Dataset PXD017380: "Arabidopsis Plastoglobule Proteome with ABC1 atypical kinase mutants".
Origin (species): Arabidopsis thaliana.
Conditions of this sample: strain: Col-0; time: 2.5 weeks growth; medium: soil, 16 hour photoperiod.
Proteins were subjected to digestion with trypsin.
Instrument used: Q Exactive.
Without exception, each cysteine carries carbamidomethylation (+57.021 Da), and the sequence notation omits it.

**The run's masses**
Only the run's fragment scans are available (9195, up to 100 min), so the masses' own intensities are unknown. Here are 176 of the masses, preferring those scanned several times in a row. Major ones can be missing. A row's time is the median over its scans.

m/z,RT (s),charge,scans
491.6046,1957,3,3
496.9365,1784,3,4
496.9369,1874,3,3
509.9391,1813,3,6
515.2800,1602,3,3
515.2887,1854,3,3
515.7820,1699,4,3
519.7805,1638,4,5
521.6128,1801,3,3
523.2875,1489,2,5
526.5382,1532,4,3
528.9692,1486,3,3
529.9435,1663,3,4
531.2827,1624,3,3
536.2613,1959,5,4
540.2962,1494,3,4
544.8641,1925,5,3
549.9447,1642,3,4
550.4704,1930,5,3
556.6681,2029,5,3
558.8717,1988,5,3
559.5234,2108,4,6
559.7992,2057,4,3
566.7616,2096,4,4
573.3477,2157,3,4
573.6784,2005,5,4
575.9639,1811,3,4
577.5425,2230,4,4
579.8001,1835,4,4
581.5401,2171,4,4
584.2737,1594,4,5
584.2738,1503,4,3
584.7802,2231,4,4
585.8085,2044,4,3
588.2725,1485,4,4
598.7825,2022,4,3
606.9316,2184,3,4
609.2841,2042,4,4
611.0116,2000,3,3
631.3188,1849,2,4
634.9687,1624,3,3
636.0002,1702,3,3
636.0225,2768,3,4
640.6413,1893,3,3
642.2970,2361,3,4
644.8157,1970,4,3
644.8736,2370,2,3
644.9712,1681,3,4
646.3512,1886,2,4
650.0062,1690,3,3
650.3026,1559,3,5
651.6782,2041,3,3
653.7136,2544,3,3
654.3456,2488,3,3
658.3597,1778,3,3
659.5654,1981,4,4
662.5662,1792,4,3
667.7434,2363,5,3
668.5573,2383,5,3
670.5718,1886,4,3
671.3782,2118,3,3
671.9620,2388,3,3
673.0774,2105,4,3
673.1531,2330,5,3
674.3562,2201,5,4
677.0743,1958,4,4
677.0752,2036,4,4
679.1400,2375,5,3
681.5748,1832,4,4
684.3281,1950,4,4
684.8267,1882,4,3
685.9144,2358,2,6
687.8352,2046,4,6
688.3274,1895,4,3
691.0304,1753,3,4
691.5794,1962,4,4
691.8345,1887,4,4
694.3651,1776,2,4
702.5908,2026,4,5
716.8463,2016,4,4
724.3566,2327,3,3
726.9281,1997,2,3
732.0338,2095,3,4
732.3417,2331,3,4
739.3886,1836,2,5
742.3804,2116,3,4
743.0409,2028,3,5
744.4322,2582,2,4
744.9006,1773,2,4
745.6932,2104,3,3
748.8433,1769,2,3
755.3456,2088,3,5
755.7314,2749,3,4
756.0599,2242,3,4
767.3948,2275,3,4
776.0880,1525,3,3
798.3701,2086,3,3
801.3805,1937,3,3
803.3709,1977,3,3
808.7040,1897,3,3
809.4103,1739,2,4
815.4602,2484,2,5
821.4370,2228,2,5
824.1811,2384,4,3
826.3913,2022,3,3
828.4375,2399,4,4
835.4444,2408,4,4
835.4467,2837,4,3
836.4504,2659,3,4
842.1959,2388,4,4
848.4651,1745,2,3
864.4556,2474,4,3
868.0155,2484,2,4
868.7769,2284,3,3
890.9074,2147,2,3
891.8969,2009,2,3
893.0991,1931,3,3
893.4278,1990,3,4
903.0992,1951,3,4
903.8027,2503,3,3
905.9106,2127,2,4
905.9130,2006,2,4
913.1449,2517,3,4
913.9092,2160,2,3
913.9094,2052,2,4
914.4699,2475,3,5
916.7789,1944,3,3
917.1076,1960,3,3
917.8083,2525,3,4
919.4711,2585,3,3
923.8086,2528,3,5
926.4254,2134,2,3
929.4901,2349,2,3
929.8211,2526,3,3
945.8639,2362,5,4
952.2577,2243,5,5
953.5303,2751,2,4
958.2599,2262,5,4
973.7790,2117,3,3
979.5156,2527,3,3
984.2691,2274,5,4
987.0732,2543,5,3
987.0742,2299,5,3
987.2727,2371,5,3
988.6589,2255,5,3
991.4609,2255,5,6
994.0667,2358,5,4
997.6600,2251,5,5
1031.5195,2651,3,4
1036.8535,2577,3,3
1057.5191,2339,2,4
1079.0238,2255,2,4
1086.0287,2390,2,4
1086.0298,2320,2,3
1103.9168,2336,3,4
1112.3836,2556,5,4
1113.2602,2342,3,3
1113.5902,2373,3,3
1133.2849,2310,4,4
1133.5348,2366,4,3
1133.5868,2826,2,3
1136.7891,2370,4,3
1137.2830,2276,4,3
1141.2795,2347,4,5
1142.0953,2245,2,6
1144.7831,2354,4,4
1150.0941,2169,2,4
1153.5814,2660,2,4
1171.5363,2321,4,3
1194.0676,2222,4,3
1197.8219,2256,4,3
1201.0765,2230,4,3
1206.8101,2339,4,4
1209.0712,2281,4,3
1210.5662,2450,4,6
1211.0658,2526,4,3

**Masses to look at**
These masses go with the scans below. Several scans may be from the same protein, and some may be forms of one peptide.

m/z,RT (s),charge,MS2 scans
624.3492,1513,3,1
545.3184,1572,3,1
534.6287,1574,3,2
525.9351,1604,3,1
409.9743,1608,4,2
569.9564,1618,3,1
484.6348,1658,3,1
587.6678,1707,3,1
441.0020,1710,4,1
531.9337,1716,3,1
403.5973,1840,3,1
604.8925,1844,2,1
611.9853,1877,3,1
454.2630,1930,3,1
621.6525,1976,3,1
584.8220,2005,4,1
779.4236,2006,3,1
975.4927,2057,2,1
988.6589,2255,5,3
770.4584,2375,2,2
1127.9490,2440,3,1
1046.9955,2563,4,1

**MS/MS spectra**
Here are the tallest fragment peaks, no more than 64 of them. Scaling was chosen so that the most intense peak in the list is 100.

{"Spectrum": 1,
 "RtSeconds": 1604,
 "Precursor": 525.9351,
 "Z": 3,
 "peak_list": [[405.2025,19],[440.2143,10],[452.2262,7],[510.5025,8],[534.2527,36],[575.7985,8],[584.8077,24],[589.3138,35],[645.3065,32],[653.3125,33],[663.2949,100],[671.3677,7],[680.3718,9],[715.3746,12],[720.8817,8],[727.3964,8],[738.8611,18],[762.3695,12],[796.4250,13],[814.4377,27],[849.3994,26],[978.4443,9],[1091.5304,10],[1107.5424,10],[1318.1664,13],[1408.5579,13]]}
Explained peaks: y3 +TER at 405.2025 | y4 +E at 534.2527 | y5 +E at 663.2949 | y6 +V at 762.3695 | y7 +S at 849.3994 | y8 +E at 978.4443 | y9 +I at 1091.5304 | y13²⁺ at 738.8611 | b7 at 727.3964 | b8 +S at 814.4377 | b8-H2O at 796.4250
ID: VADKAIESVEETER
Match confidence: 0.99
Close rivals: none

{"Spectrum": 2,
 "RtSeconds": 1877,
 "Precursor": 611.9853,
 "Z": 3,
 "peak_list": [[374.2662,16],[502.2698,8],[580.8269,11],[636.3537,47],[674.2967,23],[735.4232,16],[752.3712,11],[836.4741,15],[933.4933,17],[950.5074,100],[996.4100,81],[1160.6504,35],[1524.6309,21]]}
Explained peaks: y5 at 636.3537 | y6 +V at 735.4232 | y7 +T at 836.4741 | y8 +N at 950.5074 | y10 +PI at 1160.6504 | y10²⁺ at 580.8269 | b6 at 674.2967 | y8-NH3 at 933.4933
ID: NQVAM[Oxidation]NPINTVFDAKR
Match confidence: 0.90
Close rivals: none

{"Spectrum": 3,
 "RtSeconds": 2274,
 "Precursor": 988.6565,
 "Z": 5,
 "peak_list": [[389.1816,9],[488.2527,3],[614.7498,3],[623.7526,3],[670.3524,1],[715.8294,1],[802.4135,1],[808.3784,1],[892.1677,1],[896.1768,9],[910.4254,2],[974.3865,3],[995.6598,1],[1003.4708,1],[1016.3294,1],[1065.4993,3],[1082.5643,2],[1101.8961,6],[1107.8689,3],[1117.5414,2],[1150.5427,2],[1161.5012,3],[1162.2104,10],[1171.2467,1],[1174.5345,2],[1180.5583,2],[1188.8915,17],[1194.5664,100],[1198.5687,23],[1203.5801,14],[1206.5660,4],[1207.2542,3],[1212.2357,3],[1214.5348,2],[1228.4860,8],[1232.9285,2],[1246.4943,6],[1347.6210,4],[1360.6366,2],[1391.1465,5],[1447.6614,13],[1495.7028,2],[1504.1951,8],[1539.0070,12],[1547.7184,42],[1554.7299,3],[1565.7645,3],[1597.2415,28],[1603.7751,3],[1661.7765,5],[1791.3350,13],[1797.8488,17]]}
Explained peaks: none made
ID: unidentified

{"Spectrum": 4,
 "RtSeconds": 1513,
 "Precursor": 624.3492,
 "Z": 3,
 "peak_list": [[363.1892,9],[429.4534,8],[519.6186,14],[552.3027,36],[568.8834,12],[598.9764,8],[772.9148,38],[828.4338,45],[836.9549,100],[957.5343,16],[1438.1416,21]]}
Explained peaks: y3 +SEK at 363.1892 | y13²⁺ at 772.9148 | y14²⁺ +Q at 836.9549 | y14-NH3²⁺ at 828.4338
ID: VVQADEENRKLILSEK
Match confidence: 0.60
Close rivals: none

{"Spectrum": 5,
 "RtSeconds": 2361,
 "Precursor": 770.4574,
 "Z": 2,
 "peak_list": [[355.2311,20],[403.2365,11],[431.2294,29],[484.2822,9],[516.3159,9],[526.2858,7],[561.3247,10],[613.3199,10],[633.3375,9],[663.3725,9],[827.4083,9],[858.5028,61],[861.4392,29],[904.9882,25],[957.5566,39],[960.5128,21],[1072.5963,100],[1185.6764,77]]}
Explained peaks: y5 at 561.3247 | y8 +SPI at 858.5028 | y9 +V at 957.5566 | y10 +D at 1072.5963 | y11 +L at 1185.6764 | b4 at 355.2311 | internal PITDV at 526.2858
ID: VAALLDVSPITDVVK
Match confidence: 0.90
Close rivals: none

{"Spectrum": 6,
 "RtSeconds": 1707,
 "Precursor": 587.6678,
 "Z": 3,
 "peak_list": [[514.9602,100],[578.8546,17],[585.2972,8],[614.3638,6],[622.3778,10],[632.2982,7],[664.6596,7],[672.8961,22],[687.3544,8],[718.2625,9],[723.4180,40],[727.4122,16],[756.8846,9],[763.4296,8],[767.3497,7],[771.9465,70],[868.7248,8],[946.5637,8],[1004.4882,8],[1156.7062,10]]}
Explained peaks: y8 at 946.5637 | y10 +PL at 1156.7062 | y10²⁺ at 578.8546 | y12²⁺ +TS at 672.8961 | y13²⁺ +T at 723.4180 | y14²⁺ +P at 771.9465 | y14-NH3²⁺ at 763.4296
ID: FAPTTSPLSIEKDVKK
Match confidence: 0.90
Close rivals: none

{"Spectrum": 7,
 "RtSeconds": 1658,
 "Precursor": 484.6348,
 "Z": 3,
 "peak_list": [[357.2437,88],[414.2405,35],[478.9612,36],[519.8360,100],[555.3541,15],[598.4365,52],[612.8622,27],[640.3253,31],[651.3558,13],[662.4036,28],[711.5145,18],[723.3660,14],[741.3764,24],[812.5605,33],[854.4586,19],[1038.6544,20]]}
Explained peaks: y3 +PIK at 357.2437 | y5 +LK at 598.4365 | y6 +L at 711.5145 | y7 +T at 812.5605 | y9 +PE at 1038.6544 | y9²⁺ at 519.8360 | y10²⁺ +A at 555.3541 | y11²⁺ +D at 612.8622 | y12²⁺ +V at 662.4036 | b4 at 414.2405 | b6 +PE at 640.3253 | b7 +T at 741.3764 | b8 +L at 854.4586 | b7-H2O at 723.3660 | prec-NH3³⁺ at 478.9612
ID: KVDAPETLLKPIK
Match confidence: 0.99
Close rivals: none

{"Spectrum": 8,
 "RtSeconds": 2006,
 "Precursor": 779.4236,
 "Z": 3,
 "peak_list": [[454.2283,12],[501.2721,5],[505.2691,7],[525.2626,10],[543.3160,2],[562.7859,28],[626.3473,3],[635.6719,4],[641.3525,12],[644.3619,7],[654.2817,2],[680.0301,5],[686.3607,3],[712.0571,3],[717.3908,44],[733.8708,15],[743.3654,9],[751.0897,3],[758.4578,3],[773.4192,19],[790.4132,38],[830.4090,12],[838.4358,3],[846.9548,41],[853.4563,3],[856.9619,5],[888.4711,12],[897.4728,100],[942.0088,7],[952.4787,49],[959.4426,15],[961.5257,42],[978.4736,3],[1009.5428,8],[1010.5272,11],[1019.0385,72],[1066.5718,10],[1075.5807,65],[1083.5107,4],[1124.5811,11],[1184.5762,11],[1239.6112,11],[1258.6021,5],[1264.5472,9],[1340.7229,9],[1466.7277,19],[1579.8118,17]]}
Explained peaks: y4 at 454.2283 | y5 +A at 525.2626 | y8 +TQV at 853.4563 | y9 +R at 1009.5428 | y9²⁺ at 505.2691 | y10 +D at 1124.5811 | y10²⁺ at 562.7859 | y11 +D at 1239.6112 | y13 +NL at 1466.7277 | y13²⁺ at 733.8708 | y14 +I at 1579.8118 | y14²⁺ at 790.4132 | y15²⁺ +I at 846.9548 | y16²⁺ +T at 897.4728 | y17²⁺ +K at 961.5257 | y18²⁺ +D at 1019.0385 | y19²⁺ +L at 1075.5807 | y19³⁺ at 717.3908 | b5 at 543.3160 | b6 +T at 644.3619 | b15²⁺ at 856.9619 | b17²⁺ +VA at 942.0088 | y15-NH3²⁺ at 838.4358 | y16-H2O²⁺ at 888.4711 | y18-NH3²⁺ at 1010.5272 | y19-H2O²⁺ at 1066.5718 | b6-H2O at 626.3473 | prec-H2O³⁺ at 773.4192
ID: SVLDKTIINLDDRTQVAYGSK
Match confidence: 0.99
Close rivals: none

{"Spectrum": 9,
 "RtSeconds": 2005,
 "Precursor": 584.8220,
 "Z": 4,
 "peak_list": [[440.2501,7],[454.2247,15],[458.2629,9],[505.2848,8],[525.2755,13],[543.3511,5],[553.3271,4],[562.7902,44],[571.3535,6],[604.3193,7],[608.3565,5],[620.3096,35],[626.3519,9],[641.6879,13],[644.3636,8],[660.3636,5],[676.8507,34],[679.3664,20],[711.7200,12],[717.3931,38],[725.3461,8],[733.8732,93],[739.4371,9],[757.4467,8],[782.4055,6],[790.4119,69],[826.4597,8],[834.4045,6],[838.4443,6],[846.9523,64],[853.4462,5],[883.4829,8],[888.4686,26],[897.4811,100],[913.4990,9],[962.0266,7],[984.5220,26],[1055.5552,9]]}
Same neutral mass as scan 8, in a different charge state and at about the same time. Recurring here: that scan's y5, y8, y10²⁺, y13²⁺, y14²⁺, y15²⁺, y16²⁺ and y19³⁺.
Explained peaks: y4 at 454.2247 | y5 +A at 525.2755 | y8 +TQV at 853.4462 | y9²⁺ +R at 505.2848 | y10²⁺ +D at 562.7902 | y11²⁺ +D at 620.3096 | y12²⁺ +L at 676.8507 | y13²⁺ +N at 733.8732 | y14²⁺ +I at 790.4119 | y15²⁺ +I at 846.9523 | y16²⁺ +T at 897.4811 | y19³⁺ +LDK at 717.3931 | b6 at 644.3636 | b7 +I at 757.4467 | y13-NH3²⁺ at 725.3461 | y15-NH3²⁺ at 838.4443 | y16-H2O²⁺ at 888.4686 | b6-H2O at 626.3519 | b7-H2O at 739.4371 | internal LDKT at 458.2629
ID: SVLDKTIINLDDRTQVAYGSK
Match confidence: 0.99
Close rivals: none

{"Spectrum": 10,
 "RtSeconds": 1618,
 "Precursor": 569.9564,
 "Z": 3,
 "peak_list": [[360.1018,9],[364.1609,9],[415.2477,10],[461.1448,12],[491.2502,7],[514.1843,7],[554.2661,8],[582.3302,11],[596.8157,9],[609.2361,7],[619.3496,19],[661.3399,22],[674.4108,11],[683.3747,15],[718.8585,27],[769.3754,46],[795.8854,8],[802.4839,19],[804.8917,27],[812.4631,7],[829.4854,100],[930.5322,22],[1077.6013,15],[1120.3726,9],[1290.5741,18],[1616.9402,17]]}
Explained peaks: y4 at 491.2502 | y5 +K at 619.3496 | y7 +PI at 829.4854 | y7²⁺ at 415.2477 | y8 +T at 930.5322 | y9 +F at 1077.6013 | y10²⁺ +D at 596.8157 | y11²⁺ +E at 661.3399 | y12²⁺ +D at 718.8585 | y13²⁺ +T at 769.3754 | y14²⁺ +A at 804.8917 | y7-NH3 at 812.4631 | y14-H2O²⁺ at 795.8854 | internal PIKQD at 582.3302 | internal PIKQDT at 683.3747
ID: VATDEDFTPIKQDTK
Match confidence: 0.99
Close rivals: none

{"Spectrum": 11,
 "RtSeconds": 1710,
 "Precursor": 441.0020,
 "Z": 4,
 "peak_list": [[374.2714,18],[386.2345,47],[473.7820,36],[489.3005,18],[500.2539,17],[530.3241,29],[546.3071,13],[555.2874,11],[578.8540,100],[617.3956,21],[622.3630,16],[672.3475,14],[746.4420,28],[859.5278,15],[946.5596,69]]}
Explained peaks: y3 +VKK at 374.2714 | y4 +D at 489.3005 | y5 +K at 617.3956 | y6 +E at 746.4420 | y7 +I at 859.5278 | y8 +S at 946.5596 | y8²⁺ at 473.7820 | y9²⁺ +L at 530.3241 | y10²⁺ +P at 578.8540 | y10³⁺ at 386.2345 | y11²⁺ +S at 622.3630 | b5-H2O at 500.2539
ID: FAPTTSPLSIEKDVKK
Match confidence: 0.99
Close rivals: none

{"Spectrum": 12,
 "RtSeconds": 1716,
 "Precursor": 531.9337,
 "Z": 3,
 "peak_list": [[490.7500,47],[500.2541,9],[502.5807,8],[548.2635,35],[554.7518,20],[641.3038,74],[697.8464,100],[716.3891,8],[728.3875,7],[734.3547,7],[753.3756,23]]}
Explained peaks: y8²⁺ at 490.7500 | y9²⁺ +D at 548.2635 | y10²⁺ +W at 641.3038 | y11²⁺ +I at 697.8464 | y5-NH3 at 734.3547
ID: AQIWDTAGQERYR
Match confidence: 0.45
Close rivals: AQLWDTAGQERYR (0.45)

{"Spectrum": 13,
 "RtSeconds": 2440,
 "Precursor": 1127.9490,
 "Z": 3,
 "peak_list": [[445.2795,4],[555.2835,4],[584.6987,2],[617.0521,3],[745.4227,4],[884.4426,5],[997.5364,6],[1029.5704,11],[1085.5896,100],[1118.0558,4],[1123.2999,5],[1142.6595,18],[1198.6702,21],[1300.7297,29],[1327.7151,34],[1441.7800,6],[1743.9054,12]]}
Explained peaks: y4 at 445.2795 | y10 at 1085.5896 | y11 +I at 1198.6702 | y12 +E at 1327.7151 | y16 at 1743.9054 | b6 at 745.4227 | b9 +QGV at 1029.5704 | b10 +I at 1142.6595 | b12 +GT at 1300.7297
ID: VQIKFEQGVIGTPQLTDSIEIPESVEVLGQK
Match confidence: 0.90
Close rivals: none

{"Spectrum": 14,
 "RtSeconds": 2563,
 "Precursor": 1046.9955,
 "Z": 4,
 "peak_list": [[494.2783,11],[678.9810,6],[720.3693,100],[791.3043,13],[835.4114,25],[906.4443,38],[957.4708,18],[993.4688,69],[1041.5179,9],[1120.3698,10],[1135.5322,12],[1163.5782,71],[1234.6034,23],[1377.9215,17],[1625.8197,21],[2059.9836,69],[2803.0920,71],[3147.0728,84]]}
Explained peaks: y4 at 494.2783 | y6 +PE at 720.3693 | y8 +AD at 906.4443 | y9 +S at 993.4688 | y11 +GL at 1163.5782 | y12 +A at 1234.6034 | b15 at 1625.8197 | b19 at 2059.9836
ID: VKYLGPFSGESPSYLTGEFPGDYGWDTAGLSADPETFAR
Match confidence: 0.60
Close rivals: none

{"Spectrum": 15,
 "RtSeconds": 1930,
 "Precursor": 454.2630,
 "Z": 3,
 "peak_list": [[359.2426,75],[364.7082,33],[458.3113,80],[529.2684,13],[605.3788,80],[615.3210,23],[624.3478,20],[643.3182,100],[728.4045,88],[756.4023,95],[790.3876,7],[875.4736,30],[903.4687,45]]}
Explained peaks: y3 +LAR at 359.2426 | y4 +V at 458.3113 | y5 +F at 605.3788 | y12²⁺ at 624.3478 | b5 at 529.2684 | b7 +GG at 643.3182 | b8 +L at 756.4023 | b9 +F at 903.4687 | a7 at 615.3210 | a8 at 728.4045 | a9 at 875.4736
ID: ISRGDGGLFVLAR
Match confidence: 0.99
Close rivals: none

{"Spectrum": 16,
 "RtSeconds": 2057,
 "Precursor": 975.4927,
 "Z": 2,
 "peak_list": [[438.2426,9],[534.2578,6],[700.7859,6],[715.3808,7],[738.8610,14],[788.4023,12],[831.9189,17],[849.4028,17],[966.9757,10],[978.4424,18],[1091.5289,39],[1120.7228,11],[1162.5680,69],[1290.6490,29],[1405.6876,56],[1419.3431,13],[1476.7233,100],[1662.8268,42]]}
Compared with scan 1, this peptide measures about 374.19 Da heavier. Recurring here: that scan's y4, y7, y8, y9 and y13²⁺.
Explained peaks: y4 at 534.2578 | y7 +SVE at 849.4028 | y8 +E at 978.4424 | y9 +I at 1091.5289 | y10 +A at 1162.5680 | y11 +K at 1290.6490 | y12 +D at 1405.6876 | y13 +A at 1476.7233 | y13²⁺ at 738.8610 | y14²⁺ +V at 788.4023 | y15 +S at 1662.8268 | y15²⁺ at 831.9189 | prec-NH3²⁺ at 966.9757
ID: STVSVADKAIESVEETER
Match confidence: 0.99
Close rivals: none

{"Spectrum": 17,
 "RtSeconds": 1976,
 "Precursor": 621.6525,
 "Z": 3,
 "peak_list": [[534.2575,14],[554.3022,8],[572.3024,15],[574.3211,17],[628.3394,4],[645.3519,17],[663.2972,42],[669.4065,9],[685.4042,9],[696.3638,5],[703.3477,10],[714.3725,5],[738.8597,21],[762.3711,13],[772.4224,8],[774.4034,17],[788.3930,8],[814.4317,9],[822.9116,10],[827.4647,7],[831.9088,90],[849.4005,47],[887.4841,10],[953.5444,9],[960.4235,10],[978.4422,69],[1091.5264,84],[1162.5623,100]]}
Compared with scan 16, the neutral mass is about 87.04 Da lighter. Shared peaks include that scan's y4, y7, y8, y9, y10, y13²⁺, y14²⁺ and y15²⁺.
Explained peaks: y4 at 534.2575 | y5 +E at 663.2972 | y6 +V at 762.3711 | y7 +S at 849.4005 | y8 +E at 978.4422 | y9 +I at 1091.5264 | y10 +A at 1162.5623 | y12²⁺ +DK at 703.3477 | y13²⁺ +A at 738.8597 | y14²⁺ +V at 788.3930 | y15²⁺ +S at 831.9088 | b8 at 772.4224 | y8-H2O at 960.4235 | y15-H2O²⁺ at 822.9116
ID: TVSVADKAIESVEETER
Match confidence: 0.99
Close rivals: none

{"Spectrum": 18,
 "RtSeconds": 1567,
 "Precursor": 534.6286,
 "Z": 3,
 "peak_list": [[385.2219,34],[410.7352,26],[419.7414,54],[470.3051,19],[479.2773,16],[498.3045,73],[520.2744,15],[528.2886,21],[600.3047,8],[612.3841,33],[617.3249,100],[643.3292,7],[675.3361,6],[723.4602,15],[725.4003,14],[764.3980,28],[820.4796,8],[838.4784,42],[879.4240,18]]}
Explained peaks: y5 at 520.2744 | y6 +P at 617.3249 | y7 +F at 764.3980 | y8 +D at 879.4240 | b3 +LRD at 385.2219 | b4 +L at 498.3045 | b6 +PK at 723.4602 | b7 +D at 838.4784 | b7²⁺ at 419.7414 | y6-NH3 at 600.3047 | b7-H2O at 820.4796 | b7-H2O²⁺ at 410.7352
ID: LRDLPKDFPSTNAK
Match confidence: 0.90
Close rivals: none

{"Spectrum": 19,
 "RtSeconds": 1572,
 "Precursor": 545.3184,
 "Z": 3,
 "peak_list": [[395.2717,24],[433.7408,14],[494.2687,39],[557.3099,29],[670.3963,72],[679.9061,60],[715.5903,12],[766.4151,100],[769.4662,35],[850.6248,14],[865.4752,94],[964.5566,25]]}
Explained peaks: y4 at 494.2687 | y7 +GSK at 766.4151 | y8 +V at 865.4752 | y9 +V at 964.5566 | y13²⁺ at 679.9061 | b5 at 557.3099 | b6 +L at 670.3963 | b7 +V at 769.4662
ID: M[Oxidation]KPLALVVGSKPYSK
Match confidence: 0.90
Close rivals: none

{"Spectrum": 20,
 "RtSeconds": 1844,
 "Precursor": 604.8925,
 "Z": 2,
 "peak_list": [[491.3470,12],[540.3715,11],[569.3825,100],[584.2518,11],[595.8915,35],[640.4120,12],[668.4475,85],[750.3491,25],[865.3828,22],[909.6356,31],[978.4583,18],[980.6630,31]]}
Explained peaks: y5 at 569.3825 | y6 +V at 668.4475 | y8 +LK at 909.6356 | y9 +A at 980.6630 | y10²⁺ +V at 540.3715 | b6 at 640.4120 | prec-H2O²⁺ at 595.8915
ID: EVALKVPVVVR
Match confidence: 0.99
Close rivals: none

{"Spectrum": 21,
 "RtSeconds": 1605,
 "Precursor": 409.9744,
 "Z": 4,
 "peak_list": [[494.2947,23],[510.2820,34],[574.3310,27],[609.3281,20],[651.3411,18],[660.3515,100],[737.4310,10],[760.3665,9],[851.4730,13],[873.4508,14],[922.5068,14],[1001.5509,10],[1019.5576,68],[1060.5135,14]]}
Explained peaks: y4 at 494.2947 | y5 +D at 609.3281 | y6 +K at 737.4310 | y7 +N at 851.4730 | y8 +A at 922.5068 | y9 +P at 1019.5576 | y9²⁺ at 510.2820 | y10²⁺ +K at 574.3310 | y12²⁺ +GD at 660.3515 | y9-H2O at 1001.5509
ID: FGLGDKPANKDYALK
Match confidence: 0.99
Close rivals: none

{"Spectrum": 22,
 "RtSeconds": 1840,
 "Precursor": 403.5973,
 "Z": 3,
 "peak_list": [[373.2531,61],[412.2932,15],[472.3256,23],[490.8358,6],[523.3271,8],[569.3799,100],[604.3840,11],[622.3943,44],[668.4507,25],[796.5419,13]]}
Explained peaks: y3 +VVR at 373.2531 | y4 +V at 472.3256 | y5 +P at 569.3799 | y6 +V at 668.4507 | y7 +K at 796.5419 | y9²⁺ +AL at 490.8358 | b5-H2O at 523.3271 | b6-H2O at 622.3943 | internal VALK at 412.2932
ID: EVALKVPVVVR
Match confidence: 0.99
Close rivals: none

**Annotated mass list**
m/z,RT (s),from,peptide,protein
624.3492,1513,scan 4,VVQADEENRKLILSEK (uncertain),"SRRP1, if the peptide is right"
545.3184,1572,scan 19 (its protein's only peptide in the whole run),M[Oxidation]KPLALVVGSKPYSK,FKBP17-2 (rests on one peptide)
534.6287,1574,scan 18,LRDLPKDFPSTNAK,CYSC1
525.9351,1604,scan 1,VADKAIESVEETER,PAP1
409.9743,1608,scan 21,FGLGDKPANKDYALK,PPA6
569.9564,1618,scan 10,VATDEDFTPIKQDTK,PPA6
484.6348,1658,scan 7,KVDAPETLLKPIK,DEGP8
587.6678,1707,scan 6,FAPTTSPLSIEKDVKK,GPX6
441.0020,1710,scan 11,FAPTTSPLSIEKDVKK,GPX6
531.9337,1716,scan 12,AQIWDTAGQERYR (I or L uncertain),RABA1B (or a close relative)
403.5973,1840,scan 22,EVALKVPVVVR,At2g20420
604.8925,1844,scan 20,EVALKVPVVVR,At2g20420
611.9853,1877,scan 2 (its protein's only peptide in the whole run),NQVAM[Oxidation]NPINTVFDAKR,HSP70-3 (rests on one peptide)
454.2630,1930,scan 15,ISRGDGGLFVLAR,PAP3
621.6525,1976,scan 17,TVSVADKAIESVEETER,PAP1
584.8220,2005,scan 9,SVLDKTIINLDDRTQVAYGSK,At3g55800
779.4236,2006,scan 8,SVLDKTIINLDDRTQVAYGSK,At3g55800
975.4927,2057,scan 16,STVSVADKAIESVEETER,PAP1
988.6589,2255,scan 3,unlabelled,-
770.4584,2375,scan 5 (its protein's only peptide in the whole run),VAALLDVSPITDVVK,ETFA (rests on one peptide)
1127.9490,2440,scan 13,VQIKFEQGVIGTPQLTDSIEIPESVEVLGQK,PAP1
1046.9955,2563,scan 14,VKYLGPFSGESPSYLTGEFPGDYGWDTAGLSADPETFAR (uncertain),"LHCB1.1 (or a close relative), if the peptide is right"

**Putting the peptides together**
- Scans 1, 13, 16 and 17: 4 peptides of Probable plastid-lipid-associated protein 1, chloroplastic (PAP1, O81439). These scans cover residues 76-93 and 213-243 of its 318 residues.
- Scans 10 and 21: 2 peptides of Soluble inorganic pyrophosphatase 6, chloroplastic (PPA6, Q9LXC9). These scans cover residues 121-135 and 261-275 of its 300 residues.